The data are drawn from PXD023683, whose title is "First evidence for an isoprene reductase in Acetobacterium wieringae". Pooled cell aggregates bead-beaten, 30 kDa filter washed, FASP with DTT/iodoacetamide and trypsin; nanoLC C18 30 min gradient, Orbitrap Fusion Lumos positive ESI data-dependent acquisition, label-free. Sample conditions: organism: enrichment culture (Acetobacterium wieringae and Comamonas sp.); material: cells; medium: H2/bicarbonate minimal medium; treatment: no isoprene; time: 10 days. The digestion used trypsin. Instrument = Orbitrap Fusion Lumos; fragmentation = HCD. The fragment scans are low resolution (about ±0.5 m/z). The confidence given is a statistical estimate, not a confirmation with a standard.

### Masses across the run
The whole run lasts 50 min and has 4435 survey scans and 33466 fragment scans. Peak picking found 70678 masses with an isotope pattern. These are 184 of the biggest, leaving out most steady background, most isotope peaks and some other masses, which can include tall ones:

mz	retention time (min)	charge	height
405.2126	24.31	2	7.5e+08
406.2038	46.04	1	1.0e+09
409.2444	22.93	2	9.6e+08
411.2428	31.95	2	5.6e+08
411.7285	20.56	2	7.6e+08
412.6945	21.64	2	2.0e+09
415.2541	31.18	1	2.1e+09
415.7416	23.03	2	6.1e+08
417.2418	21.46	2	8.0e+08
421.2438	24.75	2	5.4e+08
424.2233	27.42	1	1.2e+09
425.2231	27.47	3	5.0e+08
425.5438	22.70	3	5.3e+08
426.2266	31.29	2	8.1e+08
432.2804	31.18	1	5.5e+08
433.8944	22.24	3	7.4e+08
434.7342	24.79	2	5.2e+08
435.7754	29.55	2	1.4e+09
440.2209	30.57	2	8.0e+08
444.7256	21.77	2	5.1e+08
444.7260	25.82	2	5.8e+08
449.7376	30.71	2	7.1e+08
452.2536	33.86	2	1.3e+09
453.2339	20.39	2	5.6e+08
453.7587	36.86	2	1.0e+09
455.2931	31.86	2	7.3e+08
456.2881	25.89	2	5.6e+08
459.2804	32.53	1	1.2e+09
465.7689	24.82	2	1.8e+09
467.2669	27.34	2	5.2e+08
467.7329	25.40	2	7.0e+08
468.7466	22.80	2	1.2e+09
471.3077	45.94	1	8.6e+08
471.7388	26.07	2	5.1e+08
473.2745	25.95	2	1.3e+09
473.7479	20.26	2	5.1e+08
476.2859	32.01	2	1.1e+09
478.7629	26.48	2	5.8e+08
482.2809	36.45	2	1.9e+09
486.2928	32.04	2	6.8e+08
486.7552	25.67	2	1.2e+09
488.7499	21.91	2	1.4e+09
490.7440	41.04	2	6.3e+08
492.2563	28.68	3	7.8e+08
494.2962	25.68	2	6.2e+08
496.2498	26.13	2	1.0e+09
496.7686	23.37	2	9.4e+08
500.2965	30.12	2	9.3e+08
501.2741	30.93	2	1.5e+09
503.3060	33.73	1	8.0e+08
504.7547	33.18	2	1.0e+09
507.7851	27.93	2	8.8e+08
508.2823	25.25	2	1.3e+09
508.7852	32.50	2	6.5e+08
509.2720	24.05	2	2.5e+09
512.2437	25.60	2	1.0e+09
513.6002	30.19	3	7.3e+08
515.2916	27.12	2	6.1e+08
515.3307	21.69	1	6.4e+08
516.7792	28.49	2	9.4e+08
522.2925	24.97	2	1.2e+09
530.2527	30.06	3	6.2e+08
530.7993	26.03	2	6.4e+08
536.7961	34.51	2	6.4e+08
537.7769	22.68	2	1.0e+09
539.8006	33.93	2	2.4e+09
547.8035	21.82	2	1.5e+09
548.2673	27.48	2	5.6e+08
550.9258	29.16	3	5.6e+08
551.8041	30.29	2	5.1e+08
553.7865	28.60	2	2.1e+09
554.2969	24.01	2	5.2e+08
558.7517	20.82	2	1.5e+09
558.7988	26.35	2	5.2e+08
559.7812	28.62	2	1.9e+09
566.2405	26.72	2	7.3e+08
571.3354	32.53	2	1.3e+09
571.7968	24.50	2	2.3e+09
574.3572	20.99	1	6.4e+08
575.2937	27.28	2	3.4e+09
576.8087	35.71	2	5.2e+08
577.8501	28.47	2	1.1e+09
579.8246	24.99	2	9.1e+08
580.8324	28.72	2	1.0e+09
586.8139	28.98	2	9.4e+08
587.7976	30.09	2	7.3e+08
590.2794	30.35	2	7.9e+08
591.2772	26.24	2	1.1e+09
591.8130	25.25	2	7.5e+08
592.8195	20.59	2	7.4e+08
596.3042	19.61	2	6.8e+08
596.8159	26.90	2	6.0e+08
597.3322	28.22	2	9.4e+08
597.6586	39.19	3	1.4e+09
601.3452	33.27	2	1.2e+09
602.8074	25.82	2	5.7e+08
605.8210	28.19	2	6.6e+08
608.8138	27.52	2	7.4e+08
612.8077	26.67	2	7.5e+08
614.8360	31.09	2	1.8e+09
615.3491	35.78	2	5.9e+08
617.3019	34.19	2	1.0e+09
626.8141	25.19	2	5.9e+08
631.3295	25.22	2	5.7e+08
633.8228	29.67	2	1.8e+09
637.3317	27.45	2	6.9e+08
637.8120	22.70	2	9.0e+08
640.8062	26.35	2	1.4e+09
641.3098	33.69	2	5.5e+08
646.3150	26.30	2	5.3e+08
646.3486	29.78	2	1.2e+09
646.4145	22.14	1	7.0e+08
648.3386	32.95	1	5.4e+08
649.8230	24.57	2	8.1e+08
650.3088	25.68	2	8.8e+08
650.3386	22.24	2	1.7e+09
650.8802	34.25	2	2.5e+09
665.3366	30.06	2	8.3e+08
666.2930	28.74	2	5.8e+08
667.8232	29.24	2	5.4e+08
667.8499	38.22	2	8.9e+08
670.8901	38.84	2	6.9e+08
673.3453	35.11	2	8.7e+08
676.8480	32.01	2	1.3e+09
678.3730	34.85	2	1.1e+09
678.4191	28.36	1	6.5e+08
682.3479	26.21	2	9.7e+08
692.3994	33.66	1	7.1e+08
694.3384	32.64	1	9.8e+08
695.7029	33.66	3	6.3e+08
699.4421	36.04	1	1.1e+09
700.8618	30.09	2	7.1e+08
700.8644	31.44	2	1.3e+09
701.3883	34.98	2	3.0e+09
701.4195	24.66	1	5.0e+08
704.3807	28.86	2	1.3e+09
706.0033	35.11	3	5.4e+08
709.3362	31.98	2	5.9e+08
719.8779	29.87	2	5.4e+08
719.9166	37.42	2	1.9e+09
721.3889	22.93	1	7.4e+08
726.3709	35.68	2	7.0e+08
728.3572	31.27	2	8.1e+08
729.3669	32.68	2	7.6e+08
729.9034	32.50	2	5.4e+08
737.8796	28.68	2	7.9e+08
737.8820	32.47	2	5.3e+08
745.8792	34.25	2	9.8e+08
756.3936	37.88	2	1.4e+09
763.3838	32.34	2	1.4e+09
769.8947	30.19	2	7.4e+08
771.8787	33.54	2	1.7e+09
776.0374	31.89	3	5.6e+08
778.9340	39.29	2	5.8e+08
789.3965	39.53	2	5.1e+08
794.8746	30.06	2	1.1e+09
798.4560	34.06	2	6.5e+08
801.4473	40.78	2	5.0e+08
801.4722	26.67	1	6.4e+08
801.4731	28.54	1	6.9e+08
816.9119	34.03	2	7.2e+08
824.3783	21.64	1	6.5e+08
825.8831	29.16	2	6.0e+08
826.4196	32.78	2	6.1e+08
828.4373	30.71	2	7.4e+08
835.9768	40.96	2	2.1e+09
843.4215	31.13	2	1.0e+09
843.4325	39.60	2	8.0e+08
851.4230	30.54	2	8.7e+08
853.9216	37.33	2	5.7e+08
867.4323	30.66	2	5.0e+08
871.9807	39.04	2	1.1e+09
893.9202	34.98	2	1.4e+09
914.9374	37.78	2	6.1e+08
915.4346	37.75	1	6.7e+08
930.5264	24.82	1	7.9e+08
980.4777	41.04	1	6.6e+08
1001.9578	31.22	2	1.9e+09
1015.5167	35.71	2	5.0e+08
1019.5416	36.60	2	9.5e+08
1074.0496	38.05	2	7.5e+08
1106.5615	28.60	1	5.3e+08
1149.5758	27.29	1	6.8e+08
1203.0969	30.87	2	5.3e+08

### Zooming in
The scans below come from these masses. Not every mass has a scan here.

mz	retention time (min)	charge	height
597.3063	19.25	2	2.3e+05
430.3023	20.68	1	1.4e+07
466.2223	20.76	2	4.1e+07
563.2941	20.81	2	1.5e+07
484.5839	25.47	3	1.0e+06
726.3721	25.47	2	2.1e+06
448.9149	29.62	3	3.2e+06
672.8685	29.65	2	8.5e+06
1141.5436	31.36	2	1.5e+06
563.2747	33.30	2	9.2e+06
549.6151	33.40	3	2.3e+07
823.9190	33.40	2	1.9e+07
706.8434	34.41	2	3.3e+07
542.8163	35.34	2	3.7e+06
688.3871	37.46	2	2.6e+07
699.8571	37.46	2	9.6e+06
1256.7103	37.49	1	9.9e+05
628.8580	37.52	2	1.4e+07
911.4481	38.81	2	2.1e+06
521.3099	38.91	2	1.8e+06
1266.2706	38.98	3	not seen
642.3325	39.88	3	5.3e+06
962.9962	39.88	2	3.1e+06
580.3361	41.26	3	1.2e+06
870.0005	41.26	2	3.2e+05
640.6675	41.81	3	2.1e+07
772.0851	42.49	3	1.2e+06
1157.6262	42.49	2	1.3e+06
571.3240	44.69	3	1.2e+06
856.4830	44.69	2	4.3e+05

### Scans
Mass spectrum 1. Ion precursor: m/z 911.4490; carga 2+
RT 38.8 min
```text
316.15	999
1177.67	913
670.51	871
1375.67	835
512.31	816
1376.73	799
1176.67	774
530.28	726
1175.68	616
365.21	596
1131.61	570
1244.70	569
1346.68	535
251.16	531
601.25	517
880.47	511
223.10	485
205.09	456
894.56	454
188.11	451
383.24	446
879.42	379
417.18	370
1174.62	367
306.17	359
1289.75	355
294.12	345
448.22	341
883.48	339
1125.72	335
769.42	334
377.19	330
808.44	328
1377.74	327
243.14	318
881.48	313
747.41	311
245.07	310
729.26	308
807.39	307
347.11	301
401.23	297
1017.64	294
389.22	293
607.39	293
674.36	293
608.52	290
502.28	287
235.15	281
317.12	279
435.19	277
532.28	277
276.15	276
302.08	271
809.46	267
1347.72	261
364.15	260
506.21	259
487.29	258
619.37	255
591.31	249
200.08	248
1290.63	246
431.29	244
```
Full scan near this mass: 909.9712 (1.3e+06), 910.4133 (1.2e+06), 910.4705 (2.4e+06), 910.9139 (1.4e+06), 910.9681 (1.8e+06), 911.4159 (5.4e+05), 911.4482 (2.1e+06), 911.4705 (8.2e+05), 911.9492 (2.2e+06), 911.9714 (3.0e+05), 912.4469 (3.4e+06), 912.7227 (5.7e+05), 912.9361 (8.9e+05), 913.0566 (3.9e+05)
Matched peaks:
205.09: y1
223.10: a2
251.16: b2
364.15: b3
607.39: b5
1131.61: b10
1375.67: b12
1376.73: b12+i
Putative peptide: SYLNEKPLSVDEIEW
Conf.: high

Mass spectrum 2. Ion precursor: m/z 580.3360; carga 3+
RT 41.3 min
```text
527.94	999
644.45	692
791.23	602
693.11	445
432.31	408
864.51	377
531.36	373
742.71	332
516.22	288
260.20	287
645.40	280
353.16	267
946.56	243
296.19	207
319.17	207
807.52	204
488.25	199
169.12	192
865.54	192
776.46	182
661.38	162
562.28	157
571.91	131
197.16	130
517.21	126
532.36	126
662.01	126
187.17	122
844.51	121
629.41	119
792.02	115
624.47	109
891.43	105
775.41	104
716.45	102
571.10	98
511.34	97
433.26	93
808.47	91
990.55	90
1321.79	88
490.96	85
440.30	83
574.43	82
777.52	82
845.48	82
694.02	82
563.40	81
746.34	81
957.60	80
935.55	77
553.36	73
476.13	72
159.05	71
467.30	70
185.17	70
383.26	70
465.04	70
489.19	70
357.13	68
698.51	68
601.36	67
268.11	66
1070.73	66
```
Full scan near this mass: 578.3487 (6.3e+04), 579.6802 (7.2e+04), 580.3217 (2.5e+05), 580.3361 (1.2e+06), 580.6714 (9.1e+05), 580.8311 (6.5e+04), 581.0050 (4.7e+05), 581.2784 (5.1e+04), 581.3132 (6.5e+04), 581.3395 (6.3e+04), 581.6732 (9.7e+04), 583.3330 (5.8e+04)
Matched peaks:
159.05: b2
260.20: y2
357.13: y3-18
488.25: y4
489.19: y4+i
527.94: y14^3
574.43: parent-18^3
601.36: y5
693.11: y12^2
698.51: y6-18
716.45: y6
742.71: y13^2
791.23: y14^2
844.51: y7
845.48: y7+i
957.60: y8
1070.73: y9
Putative peptide: GTPVNEALIKDILDIK
Conf.: high

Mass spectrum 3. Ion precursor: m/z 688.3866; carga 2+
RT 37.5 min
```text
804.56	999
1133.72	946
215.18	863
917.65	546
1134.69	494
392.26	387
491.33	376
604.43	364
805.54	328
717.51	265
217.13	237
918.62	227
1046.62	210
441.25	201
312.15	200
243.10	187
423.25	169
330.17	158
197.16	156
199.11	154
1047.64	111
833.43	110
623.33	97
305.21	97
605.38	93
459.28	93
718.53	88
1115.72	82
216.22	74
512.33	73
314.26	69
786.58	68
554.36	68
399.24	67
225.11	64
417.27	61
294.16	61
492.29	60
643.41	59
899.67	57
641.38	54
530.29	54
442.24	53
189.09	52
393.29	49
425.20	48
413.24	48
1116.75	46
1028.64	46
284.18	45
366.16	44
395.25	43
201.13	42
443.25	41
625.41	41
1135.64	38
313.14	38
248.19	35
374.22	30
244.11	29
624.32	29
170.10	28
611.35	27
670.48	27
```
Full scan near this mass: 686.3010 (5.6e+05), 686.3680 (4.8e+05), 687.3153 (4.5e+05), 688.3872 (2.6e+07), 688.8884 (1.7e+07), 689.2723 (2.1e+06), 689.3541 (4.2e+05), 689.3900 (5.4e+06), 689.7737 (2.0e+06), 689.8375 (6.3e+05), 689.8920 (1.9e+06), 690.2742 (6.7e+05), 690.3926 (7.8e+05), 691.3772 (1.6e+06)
Matched peaks:
215.18: a2
225.11: b2-18
243.10: b2
248.19: y2
305.21: y3
312.15: b3-18
330.17: b3
374.22: y4-18
392.26: y4
393.29: y4+i
441.25: b4-18
459.28: b4
491.33: y5
492.29: y5+i
554.36: b5-18
604.43: y6
605.38: y6+i
641.38: b6-18
717.51: y7
718.53: y7+i
786.58: y8-18
804.56: y8
805.54: y8+i
899.67: y9-18
917.65: y9
918.62: y9+i
1028.64: y10-18
1046.62: y10
1047.64: y10+i
1115.72: y11-18
1133.72: y11
1134.69: y11+i
Putative peptide: EISELSLIVSGTK
Conf.: high

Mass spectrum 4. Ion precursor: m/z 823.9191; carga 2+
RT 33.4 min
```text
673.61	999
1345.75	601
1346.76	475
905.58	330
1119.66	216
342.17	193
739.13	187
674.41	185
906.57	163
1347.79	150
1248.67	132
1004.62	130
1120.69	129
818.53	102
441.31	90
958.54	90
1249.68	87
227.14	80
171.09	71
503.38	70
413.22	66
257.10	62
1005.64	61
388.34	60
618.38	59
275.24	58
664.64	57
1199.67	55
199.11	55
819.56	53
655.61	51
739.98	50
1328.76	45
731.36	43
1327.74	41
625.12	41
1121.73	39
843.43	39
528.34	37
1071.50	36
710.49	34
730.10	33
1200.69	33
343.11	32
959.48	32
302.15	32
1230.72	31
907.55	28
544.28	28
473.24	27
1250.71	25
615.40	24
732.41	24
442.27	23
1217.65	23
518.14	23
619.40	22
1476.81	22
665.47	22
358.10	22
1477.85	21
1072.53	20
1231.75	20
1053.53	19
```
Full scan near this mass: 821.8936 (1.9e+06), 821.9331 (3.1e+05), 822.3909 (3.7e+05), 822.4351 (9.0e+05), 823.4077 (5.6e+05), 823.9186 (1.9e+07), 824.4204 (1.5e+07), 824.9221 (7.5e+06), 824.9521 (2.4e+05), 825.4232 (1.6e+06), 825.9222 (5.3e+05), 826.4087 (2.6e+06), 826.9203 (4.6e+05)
Matched peaks:
171.09: b2
275.24: y2
302.15: b3
388.34: y3
503.38: y4
528.34: b5
615.40: a6
618.38: y5
619.40: y5+i
673.61: y12^2
731.36: y6
732.41: y6+i
739.13: y13^2
818.53: y7
819.56: y7+i
905.58: y8
906.57: y8+i
1004.62: y9
1005.64: y9+i
1119.66: y10
1120.69: y10+i
1230.72: y11-18
1248.67: y11
1249.68: y11+i
1327.74: y12-18
1328.76: y12-17
1345.75: y12
1346.76: y12+i
1476.81: y13
1477.85: y13+i
Putative peptide: GLMPEDVSSLDDLKK
Conf.: high

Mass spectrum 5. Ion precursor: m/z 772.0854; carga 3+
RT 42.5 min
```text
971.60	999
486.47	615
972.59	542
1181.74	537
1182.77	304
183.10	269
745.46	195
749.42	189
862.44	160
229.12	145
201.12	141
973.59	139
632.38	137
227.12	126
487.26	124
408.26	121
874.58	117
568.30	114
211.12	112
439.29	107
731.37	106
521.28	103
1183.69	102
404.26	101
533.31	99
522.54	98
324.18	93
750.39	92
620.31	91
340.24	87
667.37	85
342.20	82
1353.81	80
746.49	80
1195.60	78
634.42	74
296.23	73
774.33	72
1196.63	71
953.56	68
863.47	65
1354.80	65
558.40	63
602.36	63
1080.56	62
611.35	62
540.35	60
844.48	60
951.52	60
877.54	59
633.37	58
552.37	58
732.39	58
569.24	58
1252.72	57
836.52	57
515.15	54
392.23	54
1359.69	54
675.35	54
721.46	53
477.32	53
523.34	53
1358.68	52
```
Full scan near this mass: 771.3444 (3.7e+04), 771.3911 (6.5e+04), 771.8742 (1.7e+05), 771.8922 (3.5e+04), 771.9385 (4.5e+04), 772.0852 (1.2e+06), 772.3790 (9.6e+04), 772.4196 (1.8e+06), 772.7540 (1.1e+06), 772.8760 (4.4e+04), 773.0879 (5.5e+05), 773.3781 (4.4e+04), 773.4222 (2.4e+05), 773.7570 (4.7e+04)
Matched peaks:
201.12: a2
211.12: b2-18
229.12: b2
324.18: b3-18
342.20: b3
404.26: y4
486.47: y9^2
533.31: y5
558.40: b10-18^2
602.36: b5-18
620.31: b5
632.38: y6
633.37: y6+i
731.37: b6-18
732.39: b6-18+i
745.46: y7
746.49: y7+i
749.42: b6
750.39: b6+i
844.48: b7-18
862.44: b7
863.47: b7+i
874.58: y8
953.56: y9-18
971.60: y9
972.59: y9+i
1181.74: y11
1182.77: y11+i
1252.72: y12
1353.81: y13
1354.80: y13+i
Putative peptide: EVIYDEIVTAPIPEIVEVGTK
Conf.: high

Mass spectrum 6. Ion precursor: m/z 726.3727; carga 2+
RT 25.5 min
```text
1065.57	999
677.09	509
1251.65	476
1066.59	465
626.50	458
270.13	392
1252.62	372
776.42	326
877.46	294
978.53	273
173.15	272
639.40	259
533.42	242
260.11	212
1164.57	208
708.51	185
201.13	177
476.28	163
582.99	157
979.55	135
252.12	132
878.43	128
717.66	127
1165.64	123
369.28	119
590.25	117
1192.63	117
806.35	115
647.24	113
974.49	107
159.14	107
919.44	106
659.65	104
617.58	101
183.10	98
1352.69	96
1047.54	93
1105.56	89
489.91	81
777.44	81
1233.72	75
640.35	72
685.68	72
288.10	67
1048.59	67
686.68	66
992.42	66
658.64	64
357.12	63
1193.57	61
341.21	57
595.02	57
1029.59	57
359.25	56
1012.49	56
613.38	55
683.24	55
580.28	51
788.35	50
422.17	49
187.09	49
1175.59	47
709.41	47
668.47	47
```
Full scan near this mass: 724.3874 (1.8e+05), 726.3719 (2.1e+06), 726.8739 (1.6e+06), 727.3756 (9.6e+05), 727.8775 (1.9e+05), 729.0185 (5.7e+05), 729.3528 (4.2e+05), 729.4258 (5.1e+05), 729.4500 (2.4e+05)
Matched peaks:
173.15: a2
183.10: b2-18
201.13: b2
260.11: a3 or y2
270.13: b3-18
288.10: b3
359.25: a4
369.28: b4-18
476.28: y4
489.91: y8^2
533.42: y9^2
582.99: y10^2
617.58: y11-18^2
626.50: y11^2
639.40: y5
640.35: y5+i
677.09: y12^2
717.66: parent-18^2
776.42: y6
777.44: y6+i
877.46: y7
878.43: y7+i
978.53: y8
979.55: y8+i
1047.54: y9-18
1065.57: y9
1066.59: y9+i
1164.57: y10
1165.64: y10+i
1175.59: b11-17
1192.63: b11
1193.57: b11+i
1233.72: y11-18
1251.65: y11
1252.62: y11+i
1352.69: y12
Putative peptide: VTSVSTTHYSELK
Conf.: high

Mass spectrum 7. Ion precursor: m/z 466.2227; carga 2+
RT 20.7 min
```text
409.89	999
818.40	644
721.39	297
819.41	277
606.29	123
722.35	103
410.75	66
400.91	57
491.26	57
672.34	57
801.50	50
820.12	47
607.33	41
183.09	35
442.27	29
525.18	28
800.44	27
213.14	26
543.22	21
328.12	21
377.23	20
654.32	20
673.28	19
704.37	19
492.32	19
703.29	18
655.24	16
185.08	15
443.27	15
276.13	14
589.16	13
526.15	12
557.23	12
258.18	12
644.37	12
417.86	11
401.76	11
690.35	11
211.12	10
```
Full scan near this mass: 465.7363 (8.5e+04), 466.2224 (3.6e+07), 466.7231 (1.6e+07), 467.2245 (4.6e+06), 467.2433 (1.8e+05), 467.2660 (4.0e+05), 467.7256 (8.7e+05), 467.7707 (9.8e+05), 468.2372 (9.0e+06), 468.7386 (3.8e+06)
Matched peaks:
183.09: a2
276.13: y2
377.23: y3
409.89: y7^2
491.26: y4
492.32: y4+i
606.29: y5
607.33: y5+i
721.39: y6
722.35: y6+i
800.44: y7-18
818.40: y7
819.41: y7+i
Putative peptide: IPDDNTEK
Conf.: high

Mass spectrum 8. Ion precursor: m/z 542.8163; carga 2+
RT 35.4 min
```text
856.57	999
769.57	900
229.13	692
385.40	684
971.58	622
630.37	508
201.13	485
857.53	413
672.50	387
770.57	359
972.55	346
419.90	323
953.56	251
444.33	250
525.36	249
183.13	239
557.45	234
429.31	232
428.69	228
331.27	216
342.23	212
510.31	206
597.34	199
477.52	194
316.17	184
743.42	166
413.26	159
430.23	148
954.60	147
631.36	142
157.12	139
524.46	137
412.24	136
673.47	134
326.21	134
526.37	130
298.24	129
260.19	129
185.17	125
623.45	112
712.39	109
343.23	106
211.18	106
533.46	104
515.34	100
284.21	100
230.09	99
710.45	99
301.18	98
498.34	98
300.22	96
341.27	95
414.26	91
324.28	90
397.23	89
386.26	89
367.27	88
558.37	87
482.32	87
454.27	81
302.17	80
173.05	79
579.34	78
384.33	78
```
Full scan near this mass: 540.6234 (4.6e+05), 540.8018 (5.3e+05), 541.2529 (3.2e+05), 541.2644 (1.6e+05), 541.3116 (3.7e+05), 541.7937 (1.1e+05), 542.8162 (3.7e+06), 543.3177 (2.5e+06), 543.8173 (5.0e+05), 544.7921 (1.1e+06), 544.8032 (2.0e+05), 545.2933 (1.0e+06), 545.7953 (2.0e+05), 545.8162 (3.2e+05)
Matched peaks:
201.13: a2
211.18: b2-18
229.13: b2
260.19: y2
298.24: b3-18
316.17: b3
331.27: y3
385.40: y7^2
413.26: b4
444.33: y4
510.31: b5-18
557.45: y5
558.37: y5+i
672.50: y6
673.47: y6+i
769.57: y7
770.57: y7+i
856.57: y8
857.53: y8+i
953.56: y9-18
954.60: y9-18+i
971.58: y9
972.55: y9+i
Putative peptide: LDSPDILAIK
Conf.: high

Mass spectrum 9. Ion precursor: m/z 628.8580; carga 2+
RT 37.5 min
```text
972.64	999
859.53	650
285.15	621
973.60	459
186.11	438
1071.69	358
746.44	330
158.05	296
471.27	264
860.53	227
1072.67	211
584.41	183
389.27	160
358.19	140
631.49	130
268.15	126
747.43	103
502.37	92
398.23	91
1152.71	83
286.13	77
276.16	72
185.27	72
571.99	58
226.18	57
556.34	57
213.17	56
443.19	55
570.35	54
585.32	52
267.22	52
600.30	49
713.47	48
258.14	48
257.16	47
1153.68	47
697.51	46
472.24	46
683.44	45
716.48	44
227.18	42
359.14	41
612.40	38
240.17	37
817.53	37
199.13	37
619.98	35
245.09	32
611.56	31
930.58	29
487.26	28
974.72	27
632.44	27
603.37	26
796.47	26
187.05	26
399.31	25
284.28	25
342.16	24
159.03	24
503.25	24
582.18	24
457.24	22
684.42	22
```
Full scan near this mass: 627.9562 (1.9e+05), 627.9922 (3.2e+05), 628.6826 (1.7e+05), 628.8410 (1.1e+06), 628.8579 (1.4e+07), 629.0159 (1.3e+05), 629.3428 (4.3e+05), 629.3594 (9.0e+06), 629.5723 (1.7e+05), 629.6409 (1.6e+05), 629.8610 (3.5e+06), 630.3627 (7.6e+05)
Matched peaks:
158.05: a2
186.11: b2
257.16: a3
258.14: y2-18
267.22: b3-18
268.15: b3-17
276.16: y2
285.15: b3
389.27: y3
398.23: b4
399.31: b4+i
502.37: y4
503.25: y4+i
571.99: y10^2
619.98: parent-18^2
631.49: y5
632.44: y5+i
746.44: y6
747.43: y6+i
859.53: y7
860.53: y7+i
972.64: y8
973.60: y8+i
1071.69: y9
1072.67: y9+i
Putative peptide: NAVLIDEIIEK
Conf.: high

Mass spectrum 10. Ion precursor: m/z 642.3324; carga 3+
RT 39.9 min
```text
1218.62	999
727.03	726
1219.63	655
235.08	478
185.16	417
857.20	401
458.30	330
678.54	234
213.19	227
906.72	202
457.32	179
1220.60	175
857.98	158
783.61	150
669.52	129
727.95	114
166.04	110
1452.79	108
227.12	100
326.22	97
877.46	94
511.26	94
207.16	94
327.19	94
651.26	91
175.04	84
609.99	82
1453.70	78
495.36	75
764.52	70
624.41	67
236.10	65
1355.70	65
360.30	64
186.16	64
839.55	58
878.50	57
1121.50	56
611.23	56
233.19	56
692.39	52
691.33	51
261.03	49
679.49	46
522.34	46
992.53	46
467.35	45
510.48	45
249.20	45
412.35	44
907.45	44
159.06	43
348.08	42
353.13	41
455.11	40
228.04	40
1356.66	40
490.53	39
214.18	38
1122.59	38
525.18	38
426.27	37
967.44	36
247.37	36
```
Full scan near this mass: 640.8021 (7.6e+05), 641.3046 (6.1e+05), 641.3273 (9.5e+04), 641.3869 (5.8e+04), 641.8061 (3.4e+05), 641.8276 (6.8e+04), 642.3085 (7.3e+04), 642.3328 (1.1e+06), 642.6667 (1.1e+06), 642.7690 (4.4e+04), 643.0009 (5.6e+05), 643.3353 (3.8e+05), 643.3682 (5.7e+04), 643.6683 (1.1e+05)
Matched peaks:
175.04: y1
185.16: a2
213.19: b2
326.22: y5^2
360.30: b3
458.30: b8-18^2
467.35: b8^2
522.34: y4
609.99: y10^2
651.26: y5
669.52: y11-18^2
678.54: y11^2
727.03: y12^2
764.52: y6
783.61: y13^2
857.20: y14^2
877.46: y7
878.50: y7+i
906.72: y15^2
992.53: y8
1121.50: y9
1122.59: y9+i
1218.62: y10
1219.63: y10+i
1355.70: y11
1356.66: y11+i
1452.79: y12
1453.70: y12+i
Putative peptide: IVFLPHPEDLIETMDR
Conf.: high

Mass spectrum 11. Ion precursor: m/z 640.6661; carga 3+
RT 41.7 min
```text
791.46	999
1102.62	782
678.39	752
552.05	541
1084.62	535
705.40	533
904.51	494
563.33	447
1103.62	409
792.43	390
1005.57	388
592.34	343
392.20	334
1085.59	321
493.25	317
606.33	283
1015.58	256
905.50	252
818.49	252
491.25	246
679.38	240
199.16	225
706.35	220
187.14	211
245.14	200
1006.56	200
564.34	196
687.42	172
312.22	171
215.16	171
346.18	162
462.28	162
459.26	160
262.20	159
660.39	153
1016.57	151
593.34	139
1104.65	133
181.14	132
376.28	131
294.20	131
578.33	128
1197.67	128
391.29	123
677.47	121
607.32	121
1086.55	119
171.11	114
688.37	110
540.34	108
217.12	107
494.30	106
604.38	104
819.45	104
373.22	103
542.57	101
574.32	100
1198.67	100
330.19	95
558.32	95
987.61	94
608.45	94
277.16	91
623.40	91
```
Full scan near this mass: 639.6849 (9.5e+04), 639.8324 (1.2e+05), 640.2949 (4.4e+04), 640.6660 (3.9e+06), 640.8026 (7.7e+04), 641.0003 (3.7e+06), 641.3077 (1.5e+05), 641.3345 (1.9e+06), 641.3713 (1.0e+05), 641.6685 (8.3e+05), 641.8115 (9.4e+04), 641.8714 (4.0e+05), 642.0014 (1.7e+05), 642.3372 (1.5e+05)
Matched peaks:
215.16: b2
245.14: y2-17
262.20: y2
312.22: b3-18
330.19: b3
373.22: y3-18
391.29: y3
459.26: b4
462.28: y4
552.05: y10^2
563.33: y5
564.34: y5+i
578.33: a5
606.33: b5
607.32: b5+i
660.39: y6-18
678.39: y6
687.42: b6-18
705.40: b6
706.35: b6+i
791.46: y7
792.43: y7+i
818.49: b7
819.45: b7+i
904.51: y8
905.50: y8+i
1005.57: y9
1006.56: y9+i
1102.62: y10
1103.62: y10+i
1197.67: y11-18
1198.67: y11-18+i
Putative peptide: ITDEFVLPTIIDTAEDK
Conf.: high

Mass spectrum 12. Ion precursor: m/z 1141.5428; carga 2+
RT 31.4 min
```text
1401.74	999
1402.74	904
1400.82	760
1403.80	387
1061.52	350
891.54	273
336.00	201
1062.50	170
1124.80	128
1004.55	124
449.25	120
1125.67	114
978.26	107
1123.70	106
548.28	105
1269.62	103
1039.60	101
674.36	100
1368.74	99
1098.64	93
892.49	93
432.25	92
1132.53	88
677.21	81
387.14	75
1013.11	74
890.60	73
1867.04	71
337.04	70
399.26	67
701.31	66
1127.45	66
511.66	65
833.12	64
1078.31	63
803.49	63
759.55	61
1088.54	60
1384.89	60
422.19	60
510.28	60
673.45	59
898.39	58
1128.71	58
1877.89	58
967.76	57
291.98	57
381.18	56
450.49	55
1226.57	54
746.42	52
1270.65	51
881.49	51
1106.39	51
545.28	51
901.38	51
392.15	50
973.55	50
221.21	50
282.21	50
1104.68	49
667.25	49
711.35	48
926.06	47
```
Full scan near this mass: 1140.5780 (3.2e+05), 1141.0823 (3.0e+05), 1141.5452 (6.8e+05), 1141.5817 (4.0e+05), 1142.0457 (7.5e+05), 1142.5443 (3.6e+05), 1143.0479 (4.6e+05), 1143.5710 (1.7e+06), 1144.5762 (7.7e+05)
Matched peaks: no assignments
Putative peptide: no peptide assigned

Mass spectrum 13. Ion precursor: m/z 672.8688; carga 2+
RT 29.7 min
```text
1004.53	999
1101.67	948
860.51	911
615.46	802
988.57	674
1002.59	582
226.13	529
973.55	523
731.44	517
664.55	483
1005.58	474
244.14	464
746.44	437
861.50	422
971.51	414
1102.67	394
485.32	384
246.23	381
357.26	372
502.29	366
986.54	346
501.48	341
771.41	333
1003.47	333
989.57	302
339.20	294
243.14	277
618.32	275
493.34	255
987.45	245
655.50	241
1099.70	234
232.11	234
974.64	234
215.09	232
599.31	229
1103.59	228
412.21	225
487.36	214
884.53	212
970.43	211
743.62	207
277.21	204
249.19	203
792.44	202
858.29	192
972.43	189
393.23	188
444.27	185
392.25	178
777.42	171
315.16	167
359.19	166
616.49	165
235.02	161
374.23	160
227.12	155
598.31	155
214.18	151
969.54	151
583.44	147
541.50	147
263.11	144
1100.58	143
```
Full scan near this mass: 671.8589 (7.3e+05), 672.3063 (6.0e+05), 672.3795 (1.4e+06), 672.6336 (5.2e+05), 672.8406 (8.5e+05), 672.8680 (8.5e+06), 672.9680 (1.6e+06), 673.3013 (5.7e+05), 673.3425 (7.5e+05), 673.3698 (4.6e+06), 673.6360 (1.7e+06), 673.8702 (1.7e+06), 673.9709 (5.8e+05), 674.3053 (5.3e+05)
Matched peaks:
226.13: b2-18
244.14: b2
246.23: y2
339.20: b3-18
357.26: b3
359.19: y3
485.32: b4
487.36: y4
599.31: b5
615.46: y6
616.49: y6+i
746.44: y7
860.51: y8
861.50: y8+i
969.54: b9-17
986.54: b9
987.45: b9+i
988.57: y9
989.57: y9+i
1099.70: b10
1100.58: b10+i
1101.67: y10
1102.67: y10+i
Putative peptide: DKLQNMGAQLVK
Conf.: high

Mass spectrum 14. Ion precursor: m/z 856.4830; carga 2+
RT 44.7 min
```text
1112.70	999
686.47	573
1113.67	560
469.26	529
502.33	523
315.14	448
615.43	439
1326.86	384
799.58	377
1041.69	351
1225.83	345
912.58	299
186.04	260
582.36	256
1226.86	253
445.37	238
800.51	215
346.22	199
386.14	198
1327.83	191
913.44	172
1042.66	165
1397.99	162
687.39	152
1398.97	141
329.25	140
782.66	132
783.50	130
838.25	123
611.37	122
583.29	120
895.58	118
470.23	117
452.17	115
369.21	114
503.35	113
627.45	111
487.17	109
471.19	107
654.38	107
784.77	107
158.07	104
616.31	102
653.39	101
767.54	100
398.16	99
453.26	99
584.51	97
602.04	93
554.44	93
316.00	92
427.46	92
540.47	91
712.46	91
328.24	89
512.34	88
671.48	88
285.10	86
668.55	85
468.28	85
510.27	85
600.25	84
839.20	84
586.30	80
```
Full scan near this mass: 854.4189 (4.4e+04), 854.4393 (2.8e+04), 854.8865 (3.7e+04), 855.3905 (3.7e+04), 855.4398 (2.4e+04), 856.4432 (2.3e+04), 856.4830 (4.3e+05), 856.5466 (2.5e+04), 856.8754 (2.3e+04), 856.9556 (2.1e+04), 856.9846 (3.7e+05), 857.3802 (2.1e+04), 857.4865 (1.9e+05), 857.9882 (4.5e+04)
Matched peaks:
158.07: a2
186.04: b2
315.14: b3
328.24: y3-18
329.25: y3-17
346.22: y3
369.21: b4-17
386.14: b4
445.37: y4
469.26: b5-18
487.17: b5
502.33: y5
503.35: y5+i
582.36: b6-18
600.25: b6
615.43: y6
616.31: y6+i
653.39: b7-18
654.38: b7-17
668.55: y7-18
671.48: b7
686.47: y7
687.39: y7+i
799.58: y8
895.58: y9-17 or b9-18
912.58: y9
1041.69: y10
1042.66: y10+i
1112.70: y11
1113.67: y11+i
1225.83: y12
1226.86: y12+i
1326.86: y13
1327.83: y13+i
1397.99: y14
1398.97: y14+i
Putative peptide: NAEATIAELLALGVQAK
Conf.: high

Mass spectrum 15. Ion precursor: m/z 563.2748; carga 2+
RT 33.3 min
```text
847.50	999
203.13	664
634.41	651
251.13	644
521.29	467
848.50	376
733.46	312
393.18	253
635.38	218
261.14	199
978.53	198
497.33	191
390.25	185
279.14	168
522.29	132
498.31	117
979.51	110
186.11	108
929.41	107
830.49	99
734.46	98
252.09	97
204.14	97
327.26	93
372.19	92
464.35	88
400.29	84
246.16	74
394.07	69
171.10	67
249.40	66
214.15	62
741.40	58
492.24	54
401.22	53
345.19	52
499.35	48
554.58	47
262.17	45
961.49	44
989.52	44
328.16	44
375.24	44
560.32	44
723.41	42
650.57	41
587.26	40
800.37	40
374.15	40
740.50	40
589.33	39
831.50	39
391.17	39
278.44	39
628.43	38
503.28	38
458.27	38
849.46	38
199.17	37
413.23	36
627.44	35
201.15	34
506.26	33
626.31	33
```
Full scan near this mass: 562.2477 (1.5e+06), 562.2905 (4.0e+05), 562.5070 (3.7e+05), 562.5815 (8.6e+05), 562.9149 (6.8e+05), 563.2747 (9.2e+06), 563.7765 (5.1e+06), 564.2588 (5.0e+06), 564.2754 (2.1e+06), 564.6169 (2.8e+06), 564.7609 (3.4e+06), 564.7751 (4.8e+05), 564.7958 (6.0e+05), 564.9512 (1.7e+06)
Matched peaks:
186.11: y2-18
204.14: y2
251.13: a2
261.14: b2-18 or y3
279.14: b2
372.19: y4-18
375.24: b3-18
390.25: y4
391.17: y4+i
393.18: b3
394.07: b3+i
464.35: a4
492.24: b4
503.28: y5-18
521.29: y5
522.29: y5+i
587.26: b5-18
634.41: y6
635.38: y6+i
733.46: y7
734.46: y7+i
830.49: y8-17
831.50: y8-17+i
847.50: y8
848.50: y8+i
978.53: y9
979.51: b9
Putative peptide: FMNVIMEGGK
Conf.: high

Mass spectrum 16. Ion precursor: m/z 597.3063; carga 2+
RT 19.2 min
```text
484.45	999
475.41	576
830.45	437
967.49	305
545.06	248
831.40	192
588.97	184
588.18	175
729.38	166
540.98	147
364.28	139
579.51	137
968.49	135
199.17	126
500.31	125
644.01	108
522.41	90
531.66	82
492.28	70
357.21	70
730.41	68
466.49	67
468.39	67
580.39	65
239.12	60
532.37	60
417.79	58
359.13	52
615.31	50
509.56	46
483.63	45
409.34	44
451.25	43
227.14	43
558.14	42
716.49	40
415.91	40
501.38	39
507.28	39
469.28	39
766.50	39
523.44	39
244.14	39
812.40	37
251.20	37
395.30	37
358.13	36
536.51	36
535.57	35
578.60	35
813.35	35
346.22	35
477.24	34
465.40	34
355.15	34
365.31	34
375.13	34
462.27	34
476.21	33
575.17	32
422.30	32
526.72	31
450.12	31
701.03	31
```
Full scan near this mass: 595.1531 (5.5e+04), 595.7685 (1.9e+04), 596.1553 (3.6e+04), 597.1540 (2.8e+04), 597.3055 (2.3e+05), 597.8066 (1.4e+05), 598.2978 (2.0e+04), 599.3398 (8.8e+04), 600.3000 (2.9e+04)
Matched peaks:
199.17: a2
227.14: b2
346.22: b3-18
364.28: b3
465.40: b4
475.41: y8-18^2
484.45: y8^2
500.31: y4
501.38: y4+i
540.98: y9^2
579.51: b5
580.39: b5+i
588.18: parent-18^2
615.31: y5
729.38: y6
730.41: y6+i
812.40: y7-18
830.45: y7
831.40: y7+i
967.49: y8
968.49: y8+i
Putative peptide: IIHTNDTHSR
Conf.: high

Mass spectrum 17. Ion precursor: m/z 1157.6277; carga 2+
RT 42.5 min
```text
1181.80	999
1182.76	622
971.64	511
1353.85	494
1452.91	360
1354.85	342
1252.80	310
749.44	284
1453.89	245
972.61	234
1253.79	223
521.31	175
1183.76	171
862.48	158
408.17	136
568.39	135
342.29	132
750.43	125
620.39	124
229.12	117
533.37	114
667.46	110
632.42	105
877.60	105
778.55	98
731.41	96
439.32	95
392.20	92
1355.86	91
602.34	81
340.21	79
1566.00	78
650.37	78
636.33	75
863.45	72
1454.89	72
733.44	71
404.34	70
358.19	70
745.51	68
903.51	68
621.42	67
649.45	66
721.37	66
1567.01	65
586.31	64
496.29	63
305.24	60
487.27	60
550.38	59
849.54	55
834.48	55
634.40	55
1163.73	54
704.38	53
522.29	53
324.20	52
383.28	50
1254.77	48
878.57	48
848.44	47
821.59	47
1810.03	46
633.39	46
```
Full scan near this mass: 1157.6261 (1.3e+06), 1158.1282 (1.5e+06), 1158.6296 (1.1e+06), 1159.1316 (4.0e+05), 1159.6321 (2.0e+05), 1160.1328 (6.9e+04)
The same neutral mass as scan 5, in a different charge state and at about the same time. The peaks in common include scan 5's y4, y5, y6, y7, y9, y11, y12 and y13.
Matched peaks:
229.12: b2
305.24: y3
324.20: b3-18
342.29: b3
404.34: y4
487.27: b4-18
533.37: y5
602.34: b5-18
620.39: b5
632.42: y6
633.39: y6+i
721.37: a6
731.41: b6-18
745.51: y7
749.44: b6
750.43: b6+i
834.48: a7
862.48: b7
863.45: b7+i
971.64: y9
972.61: y9+i
1163.73: y11-18
1181.80: y11
1182.76: y11+i
1252.80: y12
1253.79: y12+i
1353.85: y13
1354.85: y13+i
1452.91: y14
1453.89: y14+i
1566.00: y15
1567.01: y15+i
1810.03: y17
Putative peptide: EVIYDEIVTAPIPEIVEVGTK
Conf.: high

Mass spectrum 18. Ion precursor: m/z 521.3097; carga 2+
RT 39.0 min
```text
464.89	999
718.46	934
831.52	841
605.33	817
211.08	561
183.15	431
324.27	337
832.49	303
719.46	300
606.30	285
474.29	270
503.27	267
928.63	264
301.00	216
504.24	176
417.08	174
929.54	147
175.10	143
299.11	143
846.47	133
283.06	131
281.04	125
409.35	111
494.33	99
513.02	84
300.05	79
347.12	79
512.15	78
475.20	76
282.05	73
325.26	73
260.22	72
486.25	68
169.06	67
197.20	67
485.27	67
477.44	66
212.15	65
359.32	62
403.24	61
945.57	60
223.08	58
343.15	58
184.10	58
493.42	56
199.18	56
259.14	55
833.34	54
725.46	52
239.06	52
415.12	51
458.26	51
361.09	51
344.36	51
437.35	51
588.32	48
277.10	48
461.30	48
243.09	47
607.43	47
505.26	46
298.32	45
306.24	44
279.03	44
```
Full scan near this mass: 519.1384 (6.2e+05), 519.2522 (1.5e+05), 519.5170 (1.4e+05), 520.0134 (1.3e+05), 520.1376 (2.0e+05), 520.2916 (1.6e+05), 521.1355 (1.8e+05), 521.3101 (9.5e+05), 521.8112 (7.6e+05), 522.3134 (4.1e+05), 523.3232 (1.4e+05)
Matched peaks:
175.10: y1
183.15: a2
211.08: b2
306.24: b3-18
324.27: b3
403.24: y3
409.35: a4
437.35: b4
464.89: y8^2
474.29: y4
475.20: y4+i
588.32: y5-17
605.33: y5
606.30: y5+i
718.46: y6
719.46: y6+i
831.52: y7
832.49: y7+i
928.63: y8
929.54: y8+i
Putative peptide: LPLIMALDR
Conf.: high

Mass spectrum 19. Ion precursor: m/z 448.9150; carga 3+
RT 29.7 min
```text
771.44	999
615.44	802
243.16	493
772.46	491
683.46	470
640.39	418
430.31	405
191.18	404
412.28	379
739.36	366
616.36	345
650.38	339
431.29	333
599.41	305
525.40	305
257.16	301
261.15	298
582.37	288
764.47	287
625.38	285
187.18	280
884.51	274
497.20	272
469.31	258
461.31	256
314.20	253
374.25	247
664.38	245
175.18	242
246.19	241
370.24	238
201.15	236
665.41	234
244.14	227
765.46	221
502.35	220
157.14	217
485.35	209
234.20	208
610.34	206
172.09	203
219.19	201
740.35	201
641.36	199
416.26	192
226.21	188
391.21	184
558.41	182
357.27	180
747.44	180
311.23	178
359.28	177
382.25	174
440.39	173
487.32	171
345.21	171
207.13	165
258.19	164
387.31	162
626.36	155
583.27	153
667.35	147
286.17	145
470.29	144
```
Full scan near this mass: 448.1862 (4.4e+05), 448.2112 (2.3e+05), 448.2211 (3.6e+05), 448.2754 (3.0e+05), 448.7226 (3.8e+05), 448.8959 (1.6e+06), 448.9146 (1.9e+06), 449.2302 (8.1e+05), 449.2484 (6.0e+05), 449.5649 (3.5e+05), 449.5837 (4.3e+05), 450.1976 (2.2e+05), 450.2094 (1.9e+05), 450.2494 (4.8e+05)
Same neutral mass as scan 13, in a different charge state and at about the same time. The peaks in common include scan 13's b3, b4, b5, y2, y3 and y4.
Matched peaks:
226.21: b2-18
243.16: b4^2
246.19: y2
357.27: b3
359.28: y3
469.31: y4-18
485.35: b4
487.32: y4
558.41: y5
599.41: b5
615.44: y6 or y11^2
Putative peptide: DKLQNMGAQLVK
Conf.: high

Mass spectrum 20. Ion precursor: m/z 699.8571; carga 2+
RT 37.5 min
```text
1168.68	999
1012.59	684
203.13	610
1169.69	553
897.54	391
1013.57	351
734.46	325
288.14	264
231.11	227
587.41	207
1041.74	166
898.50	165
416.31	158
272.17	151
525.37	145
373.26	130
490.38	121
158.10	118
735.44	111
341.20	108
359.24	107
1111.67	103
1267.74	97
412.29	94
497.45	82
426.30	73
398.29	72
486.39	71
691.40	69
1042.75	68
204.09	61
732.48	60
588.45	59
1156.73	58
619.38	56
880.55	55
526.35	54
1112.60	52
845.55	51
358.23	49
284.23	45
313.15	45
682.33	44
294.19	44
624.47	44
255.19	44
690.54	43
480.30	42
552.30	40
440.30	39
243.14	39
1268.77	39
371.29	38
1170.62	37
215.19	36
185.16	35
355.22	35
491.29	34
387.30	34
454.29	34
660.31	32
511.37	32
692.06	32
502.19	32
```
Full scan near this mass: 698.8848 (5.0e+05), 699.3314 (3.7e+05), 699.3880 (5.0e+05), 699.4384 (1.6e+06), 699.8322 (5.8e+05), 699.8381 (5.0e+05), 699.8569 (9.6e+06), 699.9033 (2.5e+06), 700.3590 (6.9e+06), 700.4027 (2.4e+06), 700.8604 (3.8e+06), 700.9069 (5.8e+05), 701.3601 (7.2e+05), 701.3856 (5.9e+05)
Matched peaks:
158.10: y1-17
203.13: a2
231.11: b2
255.19: y2-17
272.17: y2
288.14: b3
355.22: y3-18
359.24: a4
373.26: y3
387.30: b4
486.39: y4
502.19: b5
587.41: y5
588.45: y5+i
734.46: y6
735.44: y6+i
880.55: y7-17
897.54: y7
898.50: y7+i
1012.59: y8
1013.57: y8+i
1111.67: y9
1112.60: y9+i
1168.68: y10
1169.69: y10+i
1267.74: y11
1268.77: y11+i
Putative peptide: MVGVDYFTITPR
Conf.: high

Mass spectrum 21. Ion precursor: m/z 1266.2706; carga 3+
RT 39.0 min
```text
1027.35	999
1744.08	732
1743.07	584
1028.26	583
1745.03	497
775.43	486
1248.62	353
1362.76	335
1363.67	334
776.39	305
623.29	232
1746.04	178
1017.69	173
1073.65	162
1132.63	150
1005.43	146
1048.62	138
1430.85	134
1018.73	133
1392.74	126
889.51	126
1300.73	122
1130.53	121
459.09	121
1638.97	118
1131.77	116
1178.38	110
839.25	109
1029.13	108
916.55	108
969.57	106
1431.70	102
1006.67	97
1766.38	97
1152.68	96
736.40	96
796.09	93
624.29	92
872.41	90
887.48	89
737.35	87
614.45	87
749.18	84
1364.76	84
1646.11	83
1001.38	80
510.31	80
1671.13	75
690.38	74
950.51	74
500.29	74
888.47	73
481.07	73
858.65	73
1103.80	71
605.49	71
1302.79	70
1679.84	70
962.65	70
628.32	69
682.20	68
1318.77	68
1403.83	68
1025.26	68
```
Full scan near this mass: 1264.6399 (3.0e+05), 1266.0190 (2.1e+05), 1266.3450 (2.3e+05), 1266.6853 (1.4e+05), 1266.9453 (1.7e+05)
Matched peaks: no assignments
Putative peptide: no peptide assigned

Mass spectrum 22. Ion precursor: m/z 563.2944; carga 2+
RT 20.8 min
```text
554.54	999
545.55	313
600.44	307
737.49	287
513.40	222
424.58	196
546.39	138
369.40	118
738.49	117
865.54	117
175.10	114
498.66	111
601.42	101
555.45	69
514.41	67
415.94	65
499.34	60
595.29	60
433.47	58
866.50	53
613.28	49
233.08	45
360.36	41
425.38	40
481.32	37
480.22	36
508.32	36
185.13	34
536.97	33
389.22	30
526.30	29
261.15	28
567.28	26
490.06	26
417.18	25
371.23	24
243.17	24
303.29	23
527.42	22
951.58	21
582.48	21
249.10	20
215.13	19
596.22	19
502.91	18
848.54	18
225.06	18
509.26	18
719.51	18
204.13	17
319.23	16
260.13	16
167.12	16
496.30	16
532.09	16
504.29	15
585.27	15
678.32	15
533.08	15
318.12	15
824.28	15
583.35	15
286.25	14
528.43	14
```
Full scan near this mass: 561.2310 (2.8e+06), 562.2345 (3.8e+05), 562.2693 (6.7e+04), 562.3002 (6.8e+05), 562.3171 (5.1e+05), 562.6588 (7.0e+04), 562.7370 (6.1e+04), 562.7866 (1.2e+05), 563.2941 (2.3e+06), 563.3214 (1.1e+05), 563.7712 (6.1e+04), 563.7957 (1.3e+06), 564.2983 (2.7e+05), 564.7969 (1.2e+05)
Matched peaks:
175.10: y1
233.08: a2
243.17: b2-18
261.15: b2
303.29: y2
369.40: y6^2
371.23: b3-18
389.22: b3
433.47: y7^2
498.66: y8^2
508.32: b4-18
513.40: y4
514.41: y4+i
526.30: b4
554.54: parent-18^2
582.48: y5-18
595.29: b5-18
600.44: y5
601.42: y5+i
613.28: b5
737.49: y6
738.49: y6+i
865.54: y7
866.50: y7+i
951.58: b8
Putative peptide: EMQHSPIKR
Conf.: high

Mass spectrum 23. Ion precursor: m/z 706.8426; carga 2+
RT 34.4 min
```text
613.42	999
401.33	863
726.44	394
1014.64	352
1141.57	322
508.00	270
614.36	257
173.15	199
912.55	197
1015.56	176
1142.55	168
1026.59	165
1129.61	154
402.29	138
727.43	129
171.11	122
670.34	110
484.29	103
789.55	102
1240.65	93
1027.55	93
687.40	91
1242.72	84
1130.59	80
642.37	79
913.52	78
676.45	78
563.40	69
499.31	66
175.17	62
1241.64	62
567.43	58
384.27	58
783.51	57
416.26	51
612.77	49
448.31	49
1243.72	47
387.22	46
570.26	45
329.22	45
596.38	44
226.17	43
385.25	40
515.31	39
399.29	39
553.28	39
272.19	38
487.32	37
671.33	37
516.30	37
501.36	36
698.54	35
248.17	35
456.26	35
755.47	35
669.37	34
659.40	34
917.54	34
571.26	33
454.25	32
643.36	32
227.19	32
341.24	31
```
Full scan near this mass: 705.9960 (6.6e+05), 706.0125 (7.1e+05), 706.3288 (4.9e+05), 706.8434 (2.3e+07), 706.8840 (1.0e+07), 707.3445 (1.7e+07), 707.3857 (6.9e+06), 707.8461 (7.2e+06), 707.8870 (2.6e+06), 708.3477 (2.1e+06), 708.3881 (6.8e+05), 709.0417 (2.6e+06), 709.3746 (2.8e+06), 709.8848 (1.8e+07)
Matched peaks:
173.15: b2
175.17: y1
272.19: b3
384.27: y3-17
387.22: b4
401.33: y3
402.29: y3+i
484.29: b5-17
499.31: y4-17
501.36: b5
516.30: y4
596.38: y5-17
613.42: y5
614.36: y5+i
659.40: a6
669.37: b6-18
670.34: b6-17
671.33: b6-17+i
687.40: b6
726.44: y6
727.43: y6+i
783.51: b7-17
912.55: y7
913.52: y7+i
1026.59: y8
1027.55: y8+i
1141.57: y9
1142.55: y9+i
1240.65: y10
1241.64: y10+i
Putative peptide: TAVDNWIPDPER
Conf.: high

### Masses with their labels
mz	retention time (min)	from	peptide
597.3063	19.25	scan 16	IIHTNDTHSR
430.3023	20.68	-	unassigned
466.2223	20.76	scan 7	IPDDNTEK
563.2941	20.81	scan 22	EMQHSPIKR
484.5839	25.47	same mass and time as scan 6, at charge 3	VTSVSTTHYSELK
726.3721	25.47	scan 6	VTSVSTTHYSELK
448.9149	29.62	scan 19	DKLQNMGAQLVK
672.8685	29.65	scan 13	DKLQNMGAQLVK
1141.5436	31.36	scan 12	unassigned
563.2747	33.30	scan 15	FMNVIMEGGK
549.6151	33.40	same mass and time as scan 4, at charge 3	GLMPEDVSSLDDLKK
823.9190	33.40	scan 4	GLMPEDVSSLDDLKK
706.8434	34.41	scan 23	TAVDNWIPDPER
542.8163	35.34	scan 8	LDSPDILAIK
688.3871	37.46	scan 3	EISELSLIVSGTK
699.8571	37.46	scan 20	MVGVDYFTITPR
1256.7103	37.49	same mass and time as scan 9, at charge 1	NAVLIDEIIEK
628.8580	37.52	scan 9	NAVLIDEIIEK
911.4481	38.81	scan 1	SYLNEKPLSVDEIEW
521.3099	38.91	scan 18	LPLIMALDR
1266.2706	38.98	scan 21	unassigned
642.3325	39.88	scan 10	IVFLPHPEDLIETMDR
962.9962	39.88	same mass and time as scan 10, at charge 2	IVFLPHPEDLIETMDR
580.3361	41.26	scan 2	GTPVNEALIKDILDIK
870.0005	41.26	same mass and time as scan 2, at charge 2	GTPVNEALIKDILDIK
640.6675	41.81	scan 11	ITDEFVLPTIIDTAEDK
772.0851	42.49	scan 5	EVIYDEIVTAPIPEIVEVGTK
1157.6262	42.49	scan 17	EVIYDEIVTAPIPEIVEVGTK
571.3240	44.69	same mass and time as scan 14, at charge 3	NAEATIAELLALGVQAK
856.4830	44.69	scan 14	NAEATIAELLALGVQAK